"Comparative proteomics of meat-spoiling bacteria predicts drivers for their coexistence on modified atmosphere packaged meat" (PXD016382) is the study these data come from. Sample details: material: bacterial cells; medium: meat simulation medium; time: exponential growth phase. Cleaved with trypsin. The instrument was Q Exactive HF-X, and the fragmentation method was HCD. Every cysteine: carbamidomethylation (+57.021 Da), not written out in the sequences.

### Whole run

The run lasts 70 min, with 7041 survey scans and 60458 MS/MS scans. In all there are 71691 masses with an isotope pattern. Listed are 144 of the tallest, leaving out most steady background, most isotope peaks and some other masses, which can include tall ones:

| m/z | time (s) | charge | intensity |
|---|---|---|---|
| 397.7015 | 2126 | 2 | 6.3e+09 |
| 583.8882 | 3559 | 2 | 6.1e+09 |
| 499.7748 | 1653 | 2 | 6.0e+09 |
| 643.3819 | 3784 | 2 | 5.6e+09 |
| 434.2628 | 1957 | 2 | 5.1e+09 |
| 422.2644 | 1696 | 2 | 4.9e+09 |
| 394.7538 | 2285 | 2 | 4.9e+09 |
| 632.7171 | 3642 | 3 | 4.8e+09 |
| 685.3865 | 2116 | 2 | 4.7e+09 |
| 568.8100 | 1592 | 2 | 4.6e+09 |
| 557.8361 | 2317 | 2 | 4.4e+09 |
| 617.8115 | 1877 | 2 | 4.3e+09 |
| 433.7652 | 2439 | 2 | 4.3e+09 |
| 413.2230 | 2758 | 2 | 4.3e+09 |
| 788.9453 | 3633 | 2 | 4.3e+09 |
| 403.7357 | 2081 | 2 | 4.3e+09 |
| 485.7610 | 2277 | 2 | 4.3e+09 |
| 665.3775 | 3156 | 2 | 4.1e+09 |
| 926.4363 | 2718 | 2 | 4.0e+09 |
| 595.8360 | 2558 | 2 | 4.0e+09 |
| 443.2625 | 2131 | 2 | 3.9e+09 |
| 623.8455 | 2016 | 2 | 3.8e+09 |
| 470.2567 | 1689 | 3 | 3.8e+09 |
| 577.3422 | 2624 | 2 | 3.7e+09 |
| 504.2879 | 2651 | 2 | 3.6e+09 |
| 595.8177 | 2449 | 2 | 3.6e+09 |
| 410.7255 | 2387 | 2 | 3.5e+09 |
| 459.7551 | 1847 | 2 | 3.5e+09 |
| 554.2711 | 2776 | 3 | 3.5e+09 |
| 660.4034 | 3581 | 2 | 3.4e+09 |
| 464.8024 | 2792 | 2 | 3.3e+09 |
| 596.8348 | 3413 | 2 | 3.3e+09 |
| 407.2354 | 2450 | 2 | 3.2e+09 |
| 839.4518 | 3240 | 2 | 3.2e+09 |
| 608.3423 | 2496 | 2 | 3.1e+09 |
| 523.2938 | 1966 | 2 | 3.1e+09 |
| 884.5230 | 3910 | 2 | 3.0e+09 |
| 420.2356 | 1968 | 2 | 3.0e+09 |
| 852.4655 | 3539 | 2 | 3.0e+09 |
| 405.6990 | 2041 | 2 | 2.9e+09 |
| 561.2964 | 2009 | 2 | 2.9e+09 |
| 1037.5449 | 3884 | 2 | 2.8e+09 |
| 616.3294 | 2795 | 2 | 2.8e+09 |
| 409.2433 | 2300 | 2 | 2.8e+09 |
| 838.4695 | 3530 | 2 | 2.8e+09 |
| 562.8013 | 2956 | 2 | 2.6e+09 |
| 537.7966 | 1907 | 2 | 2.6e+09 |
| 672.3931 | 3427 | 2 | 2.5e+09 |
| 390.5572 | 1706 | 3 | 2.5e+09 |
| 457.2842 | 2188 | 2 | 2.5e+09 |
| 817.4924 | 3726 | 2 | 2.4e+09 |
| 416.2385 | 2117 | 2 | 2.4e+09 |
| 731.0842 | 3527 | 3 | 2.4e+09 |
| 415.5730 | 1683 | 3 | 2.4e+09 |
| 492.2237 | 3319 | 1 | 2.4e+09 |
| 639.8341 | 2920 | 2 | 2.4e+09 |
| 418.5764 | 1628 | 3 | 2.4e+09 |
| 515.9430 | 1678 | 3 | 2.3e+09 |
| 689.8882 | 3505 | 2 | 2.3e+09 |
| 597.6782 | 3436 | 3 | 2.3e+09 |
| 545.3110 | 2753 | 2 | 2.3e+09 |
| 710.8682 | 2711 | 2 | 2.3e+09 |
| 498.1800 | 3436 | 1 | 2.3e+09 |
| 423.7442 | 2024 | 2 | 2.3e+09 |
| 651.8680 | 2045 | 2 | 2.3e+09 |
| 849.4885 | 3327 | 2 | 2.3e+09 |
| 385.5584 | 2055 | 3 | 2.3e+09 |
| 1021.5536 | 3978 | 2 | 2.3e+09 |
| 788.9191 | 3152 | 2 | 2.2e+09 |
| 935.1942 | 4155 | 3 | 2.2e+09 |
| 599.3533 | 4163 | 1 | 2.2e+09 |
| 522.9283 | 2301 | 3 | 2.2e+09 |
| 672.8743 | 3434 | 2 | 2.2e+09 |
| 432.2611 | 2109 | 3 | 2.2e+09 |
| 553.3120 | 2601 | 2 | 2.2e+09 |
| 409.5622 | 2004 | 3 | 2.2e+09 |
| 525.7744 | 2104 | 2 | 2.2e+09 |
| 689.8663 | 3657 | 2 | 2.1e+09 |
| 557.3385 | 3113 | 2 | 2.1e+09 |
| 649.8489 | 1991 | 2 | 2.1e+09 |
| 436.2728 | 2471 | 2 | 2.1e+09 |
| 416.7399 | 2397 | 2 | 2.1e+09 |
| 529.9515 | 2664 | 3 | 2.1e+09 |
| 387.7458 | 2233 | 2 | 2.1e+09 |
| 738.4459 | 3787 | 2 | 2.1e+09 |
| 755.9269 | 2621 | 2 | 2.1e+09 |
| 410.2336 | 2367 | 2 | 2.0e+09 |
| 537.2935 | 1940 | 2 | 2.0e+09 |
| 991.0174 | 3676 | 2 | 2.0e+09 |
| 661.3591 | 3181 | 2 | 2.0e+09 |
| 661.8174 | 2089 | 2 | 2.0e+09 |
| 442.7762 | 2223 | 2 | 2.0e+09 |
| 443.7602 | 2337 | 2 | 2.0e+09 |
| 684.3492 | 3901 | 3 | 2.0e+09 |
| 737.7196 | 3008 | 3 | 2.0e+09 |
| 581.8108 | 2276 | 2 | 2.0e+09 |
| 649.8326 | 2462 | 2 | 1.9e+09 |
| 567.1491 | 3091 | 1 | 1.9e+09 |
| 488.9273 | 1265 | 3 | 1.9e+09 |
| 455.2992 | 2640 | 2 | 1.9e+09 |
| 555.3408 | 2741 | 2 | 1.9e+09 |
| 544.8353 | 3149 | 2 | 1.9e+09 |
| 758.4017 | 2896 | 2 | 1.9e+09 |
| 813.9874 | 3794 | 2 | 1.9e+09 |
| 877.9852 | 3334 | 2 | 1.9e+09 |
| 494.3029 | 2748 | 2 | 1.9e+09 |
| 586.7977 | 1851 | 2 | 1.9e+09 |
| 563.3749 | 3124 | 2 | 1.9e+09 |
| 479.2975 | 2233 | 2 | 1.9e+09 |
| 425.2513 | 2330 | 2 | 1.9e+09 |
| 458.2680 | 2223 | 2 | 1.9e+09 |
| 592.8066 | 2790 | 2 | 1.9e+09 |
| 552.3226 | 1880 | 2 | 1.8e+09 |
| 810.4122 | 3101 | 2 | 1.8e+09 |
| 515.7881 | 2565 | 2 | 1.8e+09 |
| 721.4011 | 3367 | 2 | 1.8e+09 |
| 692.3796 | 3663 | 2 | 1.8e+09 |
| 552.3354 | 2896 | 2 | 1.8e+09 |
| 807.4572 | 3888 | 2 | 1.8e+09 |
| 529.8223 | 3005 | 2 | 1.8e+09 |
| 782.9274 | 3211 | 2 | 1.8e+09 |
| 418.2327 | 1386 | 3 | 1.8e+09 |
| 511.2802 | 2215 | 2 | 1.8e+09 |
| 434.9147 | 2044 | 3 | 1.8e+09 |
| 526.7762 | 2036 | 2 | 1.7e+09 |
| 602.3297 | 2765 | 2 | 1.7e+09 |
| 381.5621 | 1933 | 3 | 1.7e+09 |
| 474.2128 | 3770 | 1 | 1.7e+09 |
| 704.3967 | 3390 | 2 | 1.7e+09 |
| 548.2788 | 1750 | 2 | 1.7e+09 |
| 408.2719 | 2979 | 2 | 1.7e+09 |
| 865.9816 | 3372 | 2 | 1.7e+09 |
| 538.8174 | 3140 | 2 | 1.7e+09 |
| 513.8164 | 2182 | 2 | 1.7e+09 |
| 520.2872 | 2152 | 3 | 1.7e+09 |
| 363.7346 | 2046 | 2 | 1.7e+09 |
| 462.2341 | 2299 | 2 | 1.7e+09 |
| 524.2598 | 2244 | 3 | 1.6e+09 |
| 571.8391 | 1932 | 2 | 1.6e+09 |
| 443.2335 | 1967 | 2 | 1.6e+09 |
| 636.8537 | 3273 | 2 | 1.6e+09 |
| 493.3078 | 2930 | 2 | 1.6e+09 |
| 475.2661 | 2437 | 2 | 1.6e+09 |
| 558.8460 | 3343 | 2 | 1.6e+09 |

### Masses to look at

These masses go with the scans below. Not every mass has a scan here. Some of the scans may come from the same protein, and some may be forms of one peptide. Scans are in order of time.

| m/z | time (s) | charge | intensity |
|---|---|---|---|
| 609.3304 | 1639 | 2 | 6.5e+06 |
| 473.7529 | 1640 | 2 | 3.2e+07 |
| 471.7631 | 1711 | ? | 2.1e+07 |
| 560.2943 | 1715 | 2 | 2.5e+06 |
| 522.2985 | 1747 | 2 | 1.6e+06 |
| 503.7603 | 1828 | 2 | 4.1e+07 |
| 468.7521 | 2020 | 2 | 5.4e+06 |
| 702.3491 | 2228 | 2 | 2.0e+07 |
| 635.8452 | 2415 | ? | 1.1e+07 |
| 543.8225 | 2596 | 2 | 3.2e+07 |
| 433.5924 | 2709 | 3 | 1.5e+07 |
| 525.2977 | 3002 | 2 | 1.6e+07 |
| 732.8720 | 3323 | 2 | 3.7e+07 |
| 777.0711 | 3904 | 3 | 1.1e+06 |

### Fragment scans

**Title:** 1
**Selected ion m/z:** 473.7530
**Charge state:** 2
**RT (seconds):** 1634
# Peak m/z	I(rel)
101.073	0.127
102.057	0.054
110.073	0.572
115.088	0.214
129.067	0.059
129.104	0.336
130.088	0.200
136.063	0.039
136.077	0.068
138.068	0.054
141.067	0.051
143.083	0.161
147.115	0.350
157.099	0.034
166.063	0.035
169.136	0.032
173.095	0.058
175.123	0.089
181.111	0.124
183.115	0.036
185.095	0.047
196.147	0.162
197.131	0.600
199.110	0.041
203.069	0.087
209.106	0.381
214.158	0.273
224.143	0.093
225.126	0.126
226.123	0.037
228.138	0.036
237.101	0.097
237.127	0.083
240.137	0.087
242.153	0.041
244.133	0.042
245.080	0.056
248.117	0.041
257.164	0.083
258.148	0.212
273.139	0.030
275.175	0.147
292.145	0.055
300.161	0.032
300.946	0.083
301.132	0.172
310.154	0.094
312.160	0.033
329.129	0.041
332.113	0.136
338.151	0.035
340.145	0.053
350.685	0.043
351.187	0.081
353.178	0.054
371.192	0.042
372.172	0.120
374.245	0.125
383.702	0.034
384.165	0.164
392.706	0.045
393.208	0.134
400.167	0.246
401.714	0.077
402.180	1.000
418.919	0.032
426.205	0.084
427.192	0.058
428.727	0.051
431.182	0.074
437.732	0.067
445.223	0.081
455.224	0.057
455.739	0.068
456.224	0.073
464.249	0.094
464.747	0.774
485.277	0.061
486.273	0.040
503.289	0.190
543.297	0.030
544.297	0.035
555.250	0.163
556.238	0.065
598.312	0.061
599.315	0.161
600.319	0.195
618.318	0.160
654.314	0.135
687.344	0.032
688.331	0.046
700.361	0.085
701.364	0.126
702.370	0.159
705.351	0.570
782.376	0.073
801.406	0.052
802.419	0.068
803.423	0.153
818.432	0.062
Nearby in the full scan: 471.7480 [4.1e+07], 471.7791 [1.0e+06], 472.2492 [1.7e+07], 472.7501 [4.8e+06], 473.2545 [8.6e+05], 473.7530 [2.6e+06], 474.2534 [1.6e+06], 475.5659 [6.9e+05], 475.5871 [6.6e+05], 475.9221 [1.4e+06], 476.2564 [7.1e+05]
Ions assigned:
147.12: y1
275.18: y2
374.25: y3
503.29: y4
618.32: y5
705.35: y6
353.18: y6^2
818.43: y7
242.15: b2
129.10: y1-H2O
130.09: y1-NH3
257.16: y2-H2O
258.15: y2-NH3
485.28: y4-H2O
687.34: y6-H2O
688.33: y6-NH3
801.41: y7-NH3
224.14: b2-H2O
225.13: b2-NH3
312.16: b3-NH3
426.21: b4-H2O
427.19: b4-NH3
555.25: b5-H2O
556.24: b5-NH3
654.31: b6-H2O
782.38: b7-H2O
101.07: a1
214.16: a2
464.75: precursor-H2O^2
332.11: int SDE
431.18: int SDEV
102.06: immonium E
Best candidate: QLSDEVQK
Conf.: 99%
Protein: Ribosome-recycling factor (frr, A0A1D2L3J1)

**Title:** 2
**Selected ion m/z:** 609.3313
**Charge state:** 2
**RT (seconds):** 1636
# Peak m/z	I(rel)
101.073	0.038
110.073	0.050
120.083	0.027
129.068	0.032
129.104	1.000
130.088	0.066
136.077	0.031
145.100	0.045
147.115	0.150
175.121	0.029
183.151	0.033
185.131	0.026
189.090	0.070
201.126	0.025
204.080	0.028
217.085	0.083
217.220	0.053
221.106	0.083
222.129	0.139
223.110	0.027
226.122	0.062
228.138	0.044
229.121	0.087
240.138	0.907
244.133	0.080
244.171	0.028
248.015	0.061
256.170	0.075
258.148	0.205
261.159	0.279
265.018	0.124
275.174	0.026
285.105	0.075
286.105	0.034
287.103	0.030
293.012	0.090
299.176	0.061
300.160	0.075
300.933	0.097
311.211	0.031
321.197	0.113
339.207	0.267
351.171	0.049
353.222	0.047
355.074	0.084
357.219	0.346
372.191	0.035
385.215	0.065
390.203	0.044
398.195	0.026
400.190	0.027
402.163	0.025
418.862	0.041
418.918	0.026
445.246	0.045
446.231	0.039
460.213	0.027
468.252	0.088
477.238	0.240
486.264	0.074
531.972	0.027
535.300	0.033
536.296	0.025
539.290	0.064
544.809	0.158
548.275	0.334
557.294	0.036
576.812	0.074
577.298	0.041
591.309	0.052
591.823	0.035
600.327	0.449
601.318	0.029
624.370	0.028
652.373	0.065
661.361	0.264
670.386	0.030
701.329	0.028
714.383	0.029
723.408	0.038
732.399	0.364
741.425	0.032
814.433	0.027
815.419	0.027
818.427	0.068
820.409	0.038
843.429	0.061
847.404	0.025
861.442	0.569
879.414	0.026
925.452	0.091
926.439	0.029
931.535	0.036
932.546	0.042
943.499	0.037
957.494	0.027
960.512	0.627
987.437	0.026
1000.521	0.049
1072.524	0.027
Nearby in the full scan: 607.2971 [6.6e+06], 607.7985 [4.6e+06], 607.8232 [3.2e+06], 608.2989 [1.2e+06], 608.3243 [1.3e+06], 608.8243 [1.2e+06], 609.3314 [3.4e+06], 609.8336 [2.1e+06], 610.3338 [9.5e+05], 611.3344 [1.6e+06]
Ions assigned:
147.12: y1
261.16: y2
390.20: y3
477.24: y4
548.28: y5
661.36: y6
732.40: y7
861.44: y8
960.51: y9
544.81: y10^2
258.15: b2
357.22: b3
486.26: b4
670.39: b6
741.43: b7
957.49: b9
129.10: y1-H2O
130.09: y1-NH3
244.13: y2-NH3
372.19: y3-H2O
460.21: y4-NH3
714.38: y7-H2O
843.43: y8-H2O
536.30: y10-NH3^2
240.14: b2-H2O
339.21: b3-H2O
468.25: b4-H2O
539.29: b5-H2O
652.37: b6-H2O
723.41: b7-H2O
600.33: precursor-H2O^2
185.13: int AL
189.09: int SE-CO
201.13: int VE-CO
217.09: int SE
229.12: int VE
256.17: int ALA
300.16: int VEA
385.22: int EALA
Best candidate: EKVEALASENK
Conf.: 99%
Protein: N-acetylmuramic acid PTS permease - MurP subunit (murP, A0A2X0QFU7)

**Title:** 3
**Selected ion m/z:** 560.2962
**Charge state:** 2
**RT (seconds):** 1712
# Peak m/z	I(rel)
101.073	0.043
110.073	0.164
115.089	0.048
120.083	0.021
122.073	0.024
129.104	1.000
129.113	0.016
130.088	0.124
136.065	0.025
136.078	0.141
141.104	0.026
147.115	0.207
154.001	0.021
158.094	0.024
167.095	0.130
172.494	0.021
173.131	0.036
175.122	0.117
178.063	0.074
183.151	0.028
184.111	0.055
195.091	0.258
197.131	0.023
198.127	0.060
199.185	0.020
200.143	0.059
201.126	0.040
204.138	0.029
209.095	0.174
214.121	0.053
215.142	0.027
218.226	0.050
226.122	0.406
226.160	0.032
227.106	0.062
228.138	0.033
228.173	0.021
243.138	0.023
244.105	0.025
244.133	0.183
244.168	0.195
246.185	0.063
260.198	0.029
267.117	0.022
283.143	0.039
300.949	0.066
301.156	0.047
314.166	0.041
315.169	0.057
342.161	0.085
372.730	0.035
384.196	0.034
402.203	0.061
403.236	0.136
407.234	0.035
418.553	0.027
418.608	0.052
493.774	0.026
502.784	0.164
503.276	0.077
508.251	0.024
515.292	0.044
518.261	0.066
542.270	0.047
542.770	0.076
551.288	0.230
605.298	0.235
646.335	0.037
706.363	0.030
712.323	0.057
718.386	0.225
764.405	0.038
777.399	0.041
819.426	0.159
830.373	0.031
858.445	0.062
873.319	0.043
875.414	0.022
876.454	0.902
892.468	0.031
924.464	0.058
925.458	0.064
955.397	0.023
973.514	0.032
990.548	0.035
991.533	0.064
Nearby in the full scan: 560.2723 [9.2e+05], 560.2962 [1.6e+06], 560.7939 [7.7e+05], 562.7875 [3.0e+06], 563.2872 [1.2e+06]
Ions assigned:
175.12: y1
403.24: y3
518.26: y4
605.30: y5
718.39: y6
819.43: y7
876.45: y8
502.78: y9^2
244.13: b2
301.16: b3
402.20: b4
515.29: b5
158.09: y1-NH3
858.45: y8-H2O
493.77: y9-H2O^2
226.12: b2-H2O
227.11: b2-NH3
283.14: b3-H2O
384.20: b4-H2O
551.29: precursor-H2O^2
Best candidate: DKGTLSDVER
Conf.: 99%
Protein: Ribosome-recycling factor (frr, A0A1D2L3J1)

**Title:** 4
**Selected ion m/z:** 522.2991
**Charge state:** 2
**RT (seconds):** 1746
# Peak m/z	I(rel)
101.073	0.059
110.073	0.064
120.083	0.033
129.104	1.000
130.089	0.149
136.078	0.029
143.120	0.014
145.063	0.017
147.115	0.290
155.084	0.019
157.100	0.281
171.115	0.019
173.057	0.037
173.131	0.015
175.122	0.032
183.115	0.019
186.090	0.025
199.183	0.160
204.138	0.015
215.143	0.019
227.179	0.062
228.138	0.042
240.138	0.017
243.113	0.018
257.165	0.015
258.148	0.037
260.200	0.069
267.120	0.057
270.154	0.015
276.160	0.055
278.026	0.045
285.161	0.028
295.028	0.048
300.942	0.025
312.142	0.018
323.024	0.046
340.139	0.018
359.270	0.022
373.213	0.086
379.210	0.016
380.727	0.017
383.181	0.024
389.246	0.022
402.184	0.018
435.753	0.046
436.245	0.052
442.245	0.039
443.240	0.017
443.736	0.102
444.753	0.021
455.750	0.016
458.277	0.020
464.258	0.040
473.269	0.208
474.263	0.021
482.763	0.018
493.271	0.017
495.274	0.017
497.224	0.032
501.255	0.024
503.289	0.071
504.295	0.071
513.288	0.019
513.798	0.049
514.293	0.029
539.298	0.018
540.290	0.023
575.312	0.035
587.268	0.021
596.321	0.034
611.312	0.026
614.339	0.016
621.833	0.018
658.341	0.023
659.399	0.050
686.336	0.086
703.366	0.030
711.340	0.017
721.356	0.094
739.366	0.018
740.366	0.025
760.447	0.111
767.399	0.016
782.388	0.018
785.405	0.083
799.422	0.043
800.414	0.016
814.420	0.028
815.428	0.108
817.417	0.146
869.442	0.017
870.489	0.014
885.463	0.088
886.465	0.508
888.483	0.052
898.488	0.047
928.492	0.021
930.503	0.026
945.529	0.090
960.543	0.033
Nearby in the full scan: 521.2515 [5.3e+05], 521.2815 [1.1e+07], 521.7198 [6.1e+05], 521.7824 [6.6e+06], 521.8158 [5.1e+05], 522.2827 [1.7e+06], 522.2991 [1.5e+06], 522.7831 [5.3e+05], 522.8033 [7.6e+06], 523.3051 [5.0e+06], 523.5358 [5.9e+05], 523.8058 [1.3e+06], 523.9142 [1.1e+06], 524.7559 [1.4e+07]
Ions assigned:
147.12: y1
276.16: y2
373.21: y3
474.26: y4
575.31: y5
703.37: y6
817.42: y7
930.50: y8
227.18: b2
129.10: y1-H2O
130.09: y1-NH3
258.15: y2-H2O
199.18: a2
513.29: precursor-H2O^2
101.07: immonium Q
Best candidate: LLNQTTPEK
Conf.: 99%
Protein: Inosose dehydratase (iolE, A0A1D2KW87)
Likely interfering peptide: VGQTHYVIK, charge 2, m/z 522.80; its peaks: b2 157.10, y2 260.20, b3 285.16, y3 359.27, y5 659.40, b6 686.34, y6 760.45, b7 785.41, b8 898.49, y8 945.53

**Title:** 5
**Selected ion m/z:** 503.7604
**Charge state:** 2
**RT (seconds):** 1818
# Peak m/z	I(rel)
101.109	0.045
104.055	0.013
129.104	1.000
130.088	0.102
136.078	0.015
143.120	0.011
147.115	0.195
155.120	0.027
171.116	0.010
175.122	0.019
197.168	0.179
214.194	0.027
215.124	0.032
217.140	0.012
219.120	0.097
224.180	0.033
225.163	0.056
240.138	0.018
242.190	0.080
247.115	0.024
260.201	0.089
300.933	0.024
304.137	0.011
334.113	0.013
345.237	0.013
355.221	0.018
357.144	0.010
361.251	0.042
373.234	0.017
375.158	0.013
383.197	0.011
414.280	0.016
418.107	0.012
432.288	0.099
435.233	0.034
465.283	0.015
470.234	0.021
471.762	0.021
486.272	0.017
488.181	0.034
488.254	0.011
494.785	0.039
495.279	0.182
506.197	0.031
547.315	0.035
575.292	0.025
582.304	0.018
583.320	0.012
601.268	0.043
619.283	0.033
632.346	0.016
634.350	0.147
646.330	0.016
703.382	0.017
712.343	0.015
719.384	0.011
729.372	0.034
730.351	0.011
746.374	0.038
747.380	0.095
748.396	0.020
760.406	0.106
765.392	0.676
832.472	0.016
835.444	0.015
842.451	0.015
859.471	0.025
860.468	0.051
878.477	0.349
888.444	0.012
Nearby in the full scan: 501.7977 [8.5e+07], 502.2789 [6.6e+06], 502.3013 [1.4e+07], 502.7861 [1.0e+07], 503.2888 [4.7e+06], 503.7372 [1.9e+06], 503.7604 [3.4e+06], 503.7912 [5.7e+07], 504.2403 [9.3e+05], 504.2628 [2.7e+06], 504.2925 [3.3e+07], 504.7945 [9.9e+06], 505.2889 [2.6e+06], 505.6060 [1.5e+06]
Ions assigned:
175.12: y1
632.35: y6
703.38: y7
760.41: y8
859.47: y9
247.12: b2
304.14: b3
486.27: y5-NH3
842.45: y9-NH3
240.14: b3-CH4SO
219.12: a2
471.76: precursor-CH4SO^2
104.06: immonium M
Best candidate: M(+15.99)VGAEGALSR
Conf.: 90%
Protein: Ribosome-recycling factor (frr, A0A1D2L3J1)
Likely interfering peptide: KIMSDATLK, charge 2, m/z 503.79; its peaks: y1 147.12, b2 242.19, y2 260.20, y3 361.25, b3 373.23, y4 432.29, y5 547.32, b5 575.29, y6 634.35, b6 646.33, b7 747.38, y7 765.39, b8 860.47, y8 878.48

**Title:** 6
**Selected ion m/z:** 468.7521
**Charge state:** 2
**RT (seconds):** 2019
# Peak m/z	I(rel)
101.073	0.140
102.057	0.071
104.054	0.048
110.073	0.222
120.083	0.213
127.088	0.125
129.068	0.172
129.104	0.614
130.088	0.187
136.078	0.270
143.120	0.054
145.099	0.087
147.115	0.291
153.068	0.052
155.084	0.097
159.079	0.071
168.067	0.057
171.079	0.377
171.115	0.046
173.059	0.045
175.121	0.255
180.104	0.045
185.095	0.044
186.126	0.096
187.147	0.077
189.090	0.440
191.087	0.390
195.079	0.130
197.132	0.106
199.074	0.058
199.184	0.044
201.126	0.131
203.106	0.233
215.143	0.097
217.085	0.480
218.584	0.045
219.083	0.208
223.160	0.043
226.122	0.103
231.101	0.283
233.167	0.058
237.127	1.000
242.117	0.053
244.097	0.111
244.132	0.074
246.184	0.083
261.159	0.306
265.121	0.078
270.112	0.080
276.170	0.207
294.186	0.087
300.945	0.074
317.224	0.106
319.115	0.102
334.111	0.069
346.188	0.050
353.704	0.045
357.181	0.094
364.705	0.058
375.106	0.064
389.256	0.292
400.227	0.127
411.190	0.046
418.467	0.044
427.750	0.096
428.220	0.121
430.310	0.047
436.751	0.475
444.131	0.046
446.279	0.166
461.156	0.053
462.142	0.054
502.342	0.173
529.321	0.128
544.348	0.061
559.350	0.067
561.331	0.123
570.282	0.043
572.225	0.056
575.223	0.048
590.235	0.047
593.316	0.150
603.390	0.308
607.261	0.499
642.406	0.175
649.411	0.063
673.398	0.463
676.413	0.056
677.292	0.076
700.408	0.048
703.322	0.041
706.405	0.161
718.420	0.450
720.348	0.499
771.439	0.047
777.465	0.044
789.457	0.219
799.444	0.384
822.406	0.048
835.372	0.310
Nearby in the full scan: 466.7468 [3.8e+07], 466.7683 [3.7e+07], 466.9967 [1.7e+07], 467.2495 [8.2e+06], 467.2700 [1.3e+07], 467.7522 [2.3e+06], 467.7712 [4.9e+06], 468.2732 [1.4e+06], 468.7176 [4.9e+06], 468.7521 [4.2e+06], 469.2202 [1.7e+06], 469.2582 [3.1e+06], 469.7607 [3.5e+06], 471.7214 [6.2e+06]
Ions assigned:
175.12: y1
276.17: y2
389.26: y3
502.34: y4
603.39: y5
718.42: y6
789.46: y7
219.08: b2
334.11: b3
700.41: y6-H2O
771.44: y7-H2O
155.08: b2-CH4SO
270.11: b3-CH4SO
191.09: a2
436.75: precursor-CH4SO^2
104.05: immonium M
Best candidate: M(+15.99)ADTLITR
Conf.: 99%
Protein: Putative lipoprotein (yerH, A0A1D2KNC1)
Likely interfering peptide: TYNEIAVK, charge 2, m/z 469.26; its peaks: y1 147.12, y2 246.18, b2 265.12, y3 317.22, y4 430.31, y5 559.35, y6 673.40

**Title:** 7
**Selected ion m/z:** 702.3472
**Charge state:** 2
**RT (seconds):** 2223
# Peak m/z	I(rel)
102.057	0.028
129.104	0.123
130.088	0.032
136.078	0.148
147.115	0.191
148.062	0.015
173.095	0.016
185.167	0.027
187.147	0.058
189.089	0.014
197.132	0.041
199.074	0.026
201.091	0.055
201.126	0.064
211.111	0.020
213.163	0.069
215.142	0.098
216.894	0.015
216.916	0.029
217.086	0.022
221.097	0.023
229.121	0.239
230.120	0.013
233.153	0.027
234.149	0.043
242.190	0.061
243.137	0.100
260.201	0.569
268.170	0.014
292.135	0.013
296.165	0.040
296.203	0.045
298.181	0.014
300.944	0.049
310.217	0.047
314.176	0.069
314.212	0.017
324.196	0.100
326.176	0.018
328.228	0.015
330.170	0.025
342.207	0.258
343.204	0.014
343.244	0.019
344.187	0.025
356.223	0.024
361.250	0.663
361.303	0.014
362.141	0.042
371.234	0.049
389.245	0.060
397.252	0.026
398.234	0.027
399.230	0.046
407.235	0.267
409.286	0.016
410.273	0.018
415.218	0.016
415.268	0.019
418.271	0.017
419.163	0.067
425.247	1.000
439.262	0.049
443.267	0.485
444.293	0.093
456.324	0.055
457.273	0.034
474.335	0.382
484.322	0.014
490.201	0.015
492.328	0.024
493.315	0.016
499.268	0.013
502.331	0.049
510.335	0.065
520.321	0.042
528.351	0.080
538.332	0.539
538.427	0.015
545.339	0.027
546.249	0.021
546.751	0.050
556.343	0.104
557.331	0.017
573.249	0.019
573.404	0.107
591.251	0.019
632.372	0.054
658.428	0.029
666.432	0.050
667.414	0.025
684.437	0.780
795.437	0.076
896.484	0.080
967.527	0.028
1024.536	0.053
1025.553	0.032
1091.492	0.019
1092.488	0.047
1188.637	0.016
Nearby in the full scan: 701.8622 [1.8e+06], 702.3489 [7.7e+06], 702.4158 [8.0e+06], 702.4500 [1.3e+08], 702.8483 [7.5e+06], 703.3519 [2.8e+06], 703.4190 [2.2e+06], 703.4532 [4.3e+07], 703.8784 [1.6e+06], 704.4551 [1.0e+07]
Ions assigned:
147.12: y1
234.15: y2
444.29: y4
545.34: y5
632.37: y6
795.44: y7
896.48: y8
967.53: y9
1024.54: y10
217.09: b2
129.10: y1-H2O
130.09: y1-NH3
199.07: b2-H2O
362.14: b3-H2O
419.16: b4-H2O
490.20: b5-H2O
591.25: b6-H2O
102.06: a1
189.09: a2
136.08: immonium Y
Best candidate: ESYGATYSTPISK
Conf.: 90%
Protein: Putative lipoprotein (yerH, A0A1D2KNC1)

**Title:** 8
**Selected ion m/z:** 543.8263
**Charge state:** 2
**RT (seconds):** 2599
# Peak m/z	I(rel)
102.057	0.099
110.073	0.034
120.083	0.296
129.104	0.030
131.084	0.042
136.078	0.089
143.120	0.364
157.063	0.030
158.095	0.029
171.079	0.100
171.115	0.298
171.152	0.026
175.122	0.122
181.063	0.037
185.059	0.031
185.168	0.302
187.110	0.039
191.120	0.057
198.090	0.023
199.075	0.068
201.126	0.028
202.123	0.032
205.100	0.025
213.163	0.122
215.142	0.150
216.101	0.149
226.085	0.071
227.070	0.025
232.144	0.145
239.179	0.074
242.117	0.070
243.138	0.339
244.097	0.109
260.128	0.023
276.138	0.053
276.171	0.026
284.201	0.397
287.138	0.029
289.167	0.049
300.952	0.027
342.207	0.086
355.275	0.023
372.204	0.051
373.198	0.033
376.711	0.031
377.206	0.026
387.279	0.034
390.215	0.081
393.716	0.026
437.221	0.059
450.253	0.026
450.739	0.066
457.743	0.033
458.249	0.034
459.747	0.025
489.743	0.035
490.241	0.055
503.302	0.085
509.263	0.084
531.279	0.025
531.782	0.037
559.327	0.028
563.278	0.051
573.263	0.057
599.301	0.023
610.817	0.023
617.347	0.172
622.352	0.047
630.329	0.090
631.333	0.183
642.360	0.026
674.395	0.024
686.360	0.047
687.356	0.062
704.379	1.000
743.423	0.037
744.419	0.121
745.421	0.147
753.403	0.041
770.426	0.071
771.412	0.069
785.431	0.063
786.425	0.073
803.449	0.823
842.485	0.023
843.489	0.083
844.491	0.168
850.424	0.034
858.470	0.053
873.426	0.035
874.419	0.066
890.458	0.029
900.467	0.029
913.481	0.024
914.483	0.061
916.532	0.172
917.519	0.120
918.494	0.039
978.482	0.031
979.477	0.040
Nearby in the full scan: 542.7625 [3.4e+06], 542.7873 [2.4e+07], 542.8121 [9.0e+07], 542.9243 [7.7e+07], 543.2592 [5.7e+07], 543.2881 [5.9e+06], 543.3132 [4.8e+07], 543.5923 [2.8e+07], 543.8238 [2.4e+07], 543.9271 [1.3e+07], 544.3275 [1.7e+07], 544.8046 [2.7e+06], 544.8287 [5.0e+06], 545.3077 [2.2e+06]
Ions assigned:
175.12: y1
276.17: y2
390.22: y3
503.30: y4
617.35: y5
704.38: y6
803.45: y7
916.53: y8
171.12: b2
284.20: b3
158.10: y1-NH3
372.20: y3-H2O
687.36: y6-NH3
785.43: y7-H2O
786.43: y7-NH3
393.72: y7-NH3^2
450.25: y8-NH3^2
143.12: a2
185.17: int IV-CO
187.11: int VS
198.09: int NT-H2O
213.16: int IV
216.10: int NT
Best candidate: GLIVSNLNTR
Conf.: 99%
Protein: Putative lipoprotein (yerH, A0A1D2KNC1)

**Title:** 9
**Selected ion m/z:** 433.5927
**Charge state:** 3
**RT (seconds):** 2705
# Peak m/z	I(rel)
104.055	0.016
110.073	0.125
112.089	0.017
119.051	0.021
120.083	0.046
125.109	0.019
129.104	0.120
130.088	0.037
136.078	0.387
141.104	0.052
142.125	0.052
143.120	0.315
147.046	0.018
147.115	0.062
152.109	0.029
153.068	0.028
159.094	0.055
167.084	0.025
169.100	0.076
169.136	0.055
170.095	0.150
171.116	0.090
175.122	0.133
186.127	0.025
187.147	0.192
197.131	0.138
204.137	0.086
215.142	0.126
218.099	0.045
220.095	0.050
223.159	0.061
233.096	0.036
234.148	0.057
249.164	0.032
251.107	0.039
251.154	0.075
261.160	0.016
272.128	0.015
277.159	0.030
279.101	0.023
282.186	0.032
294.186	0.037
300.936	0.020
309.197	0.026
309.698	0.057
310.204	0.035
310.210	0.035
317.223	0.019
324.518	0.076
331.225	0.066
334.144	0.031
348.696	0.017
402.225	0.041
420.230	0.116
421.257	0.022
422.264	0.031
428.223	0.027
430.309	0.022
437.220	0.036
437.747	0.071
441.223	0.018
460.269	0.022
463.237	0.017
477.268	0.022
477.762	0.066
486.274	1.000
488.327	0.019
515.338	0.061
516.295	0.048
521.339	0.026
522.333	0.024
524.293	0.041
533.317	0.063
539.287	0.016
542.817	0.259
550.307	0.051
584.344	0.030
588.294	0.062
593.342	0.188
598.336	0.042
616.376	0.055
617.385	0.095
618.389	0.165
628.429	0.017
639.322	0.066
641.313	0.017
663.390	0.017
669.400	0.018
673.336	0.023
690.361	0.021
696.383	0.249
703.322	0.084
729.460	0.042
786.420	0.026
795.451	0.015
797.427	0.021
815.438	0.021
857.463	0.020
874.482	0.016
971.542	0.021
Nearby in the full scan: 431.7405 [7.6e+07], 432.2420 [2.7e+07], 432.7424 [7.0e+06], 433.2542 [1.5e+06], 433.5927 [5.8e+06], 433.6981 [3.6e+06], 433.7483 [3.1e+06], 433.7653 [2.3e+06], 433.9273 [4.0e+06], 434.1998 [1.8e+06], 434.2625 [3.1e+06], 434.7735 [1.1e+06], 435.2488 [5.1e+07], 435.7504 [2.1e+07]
Ions assigned:
175.12: y1
331.23: y2
460.27: y3
690.36: y5
402.23: y6^2
874.48: y7
437.75: y7^2
971.54: y8
486.27: y8^2
324.52: y8^3
542.82: y9^2
593.34: y10^2
215.14: b2
673.34: y5-NH3
786.42: y6-NH3
857.46: y7-NH3
477.27: y8-H2O^2
477.76: y8-NH3^2
197.13: b2-H2O
187.15: a2
282.19: int IPA
112.09: immonium R-NH3
Best candidate: LTIPALTEERR
Conf.: 99%
Protein: Ribosome-recycling factor (frr, A0A1D2L3J1)
Likely interfering peptide: HLADLLGK, charge 2, m/z 433.76; its peaks: y1 147.12, y2 204.14, b2 251.15, y3 317.22, y4 430.31, b4 437.22, b5 550.31, y6 616.38, b6 663.39, y7 729.46

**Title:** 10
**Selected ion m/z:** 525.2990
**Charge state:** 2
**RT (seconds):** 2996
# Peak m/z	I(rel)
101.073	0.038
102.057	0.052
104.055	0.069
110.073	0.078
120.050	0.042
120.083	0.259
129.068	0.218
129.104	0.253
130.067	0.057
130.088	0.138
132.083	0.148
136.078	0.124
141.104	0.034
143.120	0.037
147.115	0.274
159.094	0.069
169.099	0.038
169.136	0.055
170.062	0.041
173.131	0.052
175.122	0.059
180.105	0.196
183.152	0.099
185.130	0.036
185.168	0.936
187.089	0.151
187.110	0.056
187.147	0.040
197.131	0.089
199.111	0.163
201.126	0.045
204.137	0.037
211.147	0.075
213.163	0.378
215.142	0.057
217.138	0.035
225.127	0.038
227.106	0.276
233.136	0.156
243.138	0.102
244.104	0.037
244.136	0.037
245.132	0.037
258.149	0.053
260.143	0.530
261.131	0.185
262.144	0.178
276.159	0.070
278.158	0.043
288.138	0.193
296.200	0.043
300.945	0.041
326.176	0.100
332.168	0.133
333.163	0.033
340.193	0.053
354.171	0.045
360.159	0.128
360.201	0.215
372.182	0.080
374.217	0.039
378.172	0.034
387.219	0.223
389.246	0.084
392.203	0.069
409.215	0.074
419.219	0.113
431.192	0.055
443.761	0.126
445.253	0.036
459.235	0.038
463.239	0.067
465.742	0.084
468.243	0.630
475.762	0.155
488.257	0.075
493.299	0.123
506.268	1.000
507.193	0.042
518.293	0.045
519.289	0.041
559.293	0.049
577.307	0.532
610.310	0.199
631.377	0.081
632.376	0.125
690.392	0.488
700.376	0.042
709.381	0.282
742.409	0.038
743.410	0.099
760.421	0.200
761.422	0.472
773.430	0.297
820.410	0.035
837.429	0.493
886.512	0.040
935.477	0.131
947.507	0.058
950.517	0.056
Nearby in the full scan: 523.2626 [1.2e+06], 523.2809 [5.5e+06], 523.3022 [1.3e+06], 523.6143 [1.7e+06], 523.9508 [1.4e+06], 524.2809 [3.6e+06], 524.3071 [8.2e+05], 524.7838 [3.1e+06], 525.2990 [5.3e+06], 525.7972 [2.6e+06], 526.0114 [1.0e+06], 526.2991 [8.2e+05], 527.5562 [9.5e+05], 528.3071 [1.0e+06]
Ions assigned:
147.12: y1
262.14: y2
409.22: y3
506.27: y4
577.31: y5
690.39: y6
837.43: y7
419.22: y7^2
950.52: y8
475.76: y8^2
213.16: b2
360.20: b3
129.10: y1-H2O
130.09: y1-NH3
244.14: y2-H2O
488.26: y4-H2O
559.29: y5-H2O
773.43: y7-CH4SO
820.41: y7-NH3
387.22: y7-CH4SO^2
886.51: y8-CH4SO
443.76: y8-CH4SO^2
296.20: b3-CH4SO
185.17: a2
493.30: precursor-CH4SO^2
332.17: int M(+15.99)IA
360.16: int PFD
374.22: int LM(+15.99)I
445.25: int LM(+15.99)IA
104.06: immonium M
120.08: immonium F
Best candidate: VLM(+15.99)IAPFDK
Conf.: 99%
Protein: Ribosome-recycling factor (frr, A0A1D2L3J1)
Likely interfering peptide: LPEVFANMK, charge 2, m/z 524.79; its peaks: b2 211.15, y2 278.16, b3 340.19, y3 392.20, y4 463.24, y5 610.31, y6 709.38, y8 935.48

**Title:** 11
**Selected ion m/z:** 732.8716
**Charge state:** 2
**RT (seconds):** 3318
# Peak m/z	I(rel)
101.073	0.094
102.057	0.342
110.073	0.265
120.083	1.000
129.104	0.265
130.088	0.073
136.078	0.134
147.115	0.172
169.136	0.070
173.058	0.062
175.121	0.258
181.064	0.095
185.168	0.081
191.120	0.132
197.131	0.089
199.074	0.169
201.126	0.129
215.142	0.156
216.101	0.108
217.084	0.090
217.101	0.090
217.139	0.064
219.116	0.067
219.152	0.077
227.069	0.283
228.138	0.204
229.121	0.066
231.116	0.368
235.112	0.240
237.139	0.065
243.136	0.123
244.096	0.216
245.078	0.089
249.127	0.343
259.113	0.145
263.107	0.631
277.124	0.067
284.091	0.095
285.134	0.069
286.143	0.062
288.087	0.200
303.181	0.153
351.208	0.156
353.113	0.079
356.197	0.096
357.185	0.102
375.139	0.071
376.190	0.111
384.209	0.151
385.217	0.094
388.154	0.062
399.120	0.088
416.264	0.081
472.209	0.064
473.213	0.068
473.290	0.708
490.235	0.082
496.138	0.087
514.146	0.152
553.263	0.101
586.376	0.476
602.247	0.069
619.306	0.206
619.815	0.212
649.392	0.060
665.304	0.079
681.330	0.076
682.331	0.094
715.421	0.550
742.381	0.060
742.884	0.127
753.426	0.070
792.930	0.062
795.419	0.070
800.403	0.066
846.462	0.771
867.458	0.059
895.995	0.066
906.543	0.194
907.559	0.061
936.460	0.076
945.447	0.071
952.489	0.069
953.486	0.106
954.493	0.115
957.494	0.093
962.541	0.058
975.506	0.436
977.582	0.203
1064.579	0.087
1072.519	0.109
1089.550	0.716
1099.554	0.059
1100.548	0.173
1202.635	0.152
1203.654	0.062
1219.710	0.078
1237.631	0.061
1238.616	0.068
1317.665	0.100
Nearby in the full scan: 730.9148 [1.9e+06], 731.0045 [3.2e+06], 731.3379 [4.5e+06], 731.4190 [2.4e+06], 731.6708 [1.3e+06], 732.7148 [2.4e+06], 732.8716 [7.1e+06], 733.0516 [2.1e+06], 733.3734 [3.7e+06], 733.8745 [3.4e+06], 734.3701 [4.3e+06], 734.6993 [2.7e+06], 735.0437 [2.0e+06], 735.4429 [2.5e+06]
Ions assigned:
175.12: y1
303.18: y2
416.26: y3
473.29: y4
586.38: y5
715.42: y6
846.46: y7
975.51: y8
1089.55: y9
1202.64: y10
1317.67: y11
263.11: b2
376.19: b3
490.24: b4
957.49: y8-H2O
1072.52: y9-NH3
473.21: b4-NH3
235.11: a2
201.13: int DI-CO
215.14: int EI-CO
216.10: int NE-CO
228.14: int IN
229.12: int DI
243.14: int EI
244.10: int NE
375.14: int NEM
472.21: int DINE
101.07: immonium Q
102.06: immonium E
120.08: immonium F
Best candidate: FDINEMEIGLQR
Conf.: 99%
Protein: Putative lipoprotein (yerH, A0A1D2KNC1)

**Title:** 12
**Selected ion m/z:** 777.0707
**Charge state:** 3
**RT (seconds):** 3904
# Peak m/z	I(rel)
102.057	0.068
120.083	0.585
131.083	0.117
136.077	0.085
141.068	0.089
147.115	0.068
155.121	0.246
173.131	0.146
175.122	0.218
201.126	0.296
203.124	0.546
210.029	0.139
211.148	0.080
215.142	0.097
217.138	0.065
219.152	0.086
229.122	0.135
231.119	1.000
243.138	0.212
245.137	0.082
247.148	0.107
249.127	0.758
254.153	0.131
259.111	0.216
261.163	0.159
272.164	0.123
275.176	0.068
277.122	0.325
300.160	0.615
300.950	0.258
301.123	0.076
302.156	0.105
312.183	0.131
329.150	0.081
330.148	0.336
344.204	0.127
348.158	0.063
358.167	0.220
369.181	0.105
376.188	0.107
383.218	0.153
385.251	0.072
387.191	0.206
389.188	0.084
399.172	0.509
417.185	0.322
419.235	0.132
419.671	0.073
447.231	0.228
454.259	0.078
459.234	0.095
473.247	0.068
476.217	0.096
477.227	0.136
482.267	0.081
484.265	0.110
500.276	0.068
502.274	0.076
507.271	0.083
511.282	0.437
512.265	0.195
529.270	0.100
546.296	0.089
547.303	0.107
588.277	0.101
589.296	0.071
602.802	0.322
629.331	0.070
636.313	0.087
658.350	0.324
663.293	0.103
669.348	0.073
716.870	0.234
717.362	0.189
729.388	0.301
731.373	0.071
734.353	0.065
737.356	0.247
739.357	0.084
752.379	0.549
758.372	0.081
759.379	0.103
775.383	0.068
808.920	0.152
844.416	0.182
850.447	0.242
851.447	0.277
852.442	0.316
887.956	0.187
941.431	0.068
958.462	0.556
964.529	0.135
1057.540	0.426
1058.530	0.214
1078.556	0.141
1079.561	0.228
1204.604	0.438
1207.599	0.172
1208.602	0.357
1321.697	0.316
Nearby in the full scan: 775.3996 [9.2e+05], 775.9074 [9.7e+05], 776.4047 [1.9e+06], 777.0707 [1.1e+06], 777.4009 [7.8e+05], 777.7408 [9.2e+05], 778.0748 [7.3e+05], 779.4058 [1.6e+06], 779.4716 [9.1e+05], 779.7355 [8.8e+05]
Ions assigned: nothing assigned
Best candidate: unidentified

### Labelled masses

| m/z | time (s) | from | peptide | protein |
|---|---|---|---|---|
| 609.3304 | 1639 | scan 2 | EKVEALASENK | murP |
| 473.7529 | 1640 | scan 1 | QLSDEVQK | frr |
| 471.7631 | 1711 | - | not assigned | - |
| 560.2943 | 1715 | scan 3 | DKGTLSDVER | frr |
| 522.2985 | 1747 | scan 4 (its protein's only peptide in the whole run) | LLNQTTPEK | iolE (rests on one peptide) |
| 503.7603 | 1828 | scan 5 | M(+15.99)VGAEGALSR | frr |
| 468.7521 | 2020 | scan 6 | M(+15.99)ADTLITR | yerH |
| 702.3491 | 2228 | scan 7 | ESYGATYSTPISK | yerH |
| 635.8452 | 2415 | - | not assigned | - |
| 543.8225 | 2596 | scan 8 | GLIVSNLNTR | yerH |
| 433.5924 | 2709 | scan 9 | LTIPALTEERR | frr |
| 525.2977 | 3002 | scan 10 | VLM(+15.99)IAPFDK | frr |
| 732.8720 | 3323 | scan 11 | FDINEMEIGLQR | yerH |
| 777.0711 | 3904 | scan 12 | not assigned | - |

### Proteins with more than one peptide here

- Scans 1, 3, 5, 9 and 10: 5 peptides of Ribosome-recycling factor (frr, A0A1D2L3J1). These scans cover residues 13-22, 64-80, 100-110 and 155-162 of its 185 residues.
- Scans 6, 7, 8 and 11: 4 peptides of Putative lipoprotein (yerH, A0A1D2KNC1). These scans cover residues 65-86, 188-200 and 210-217 of its 387 residues.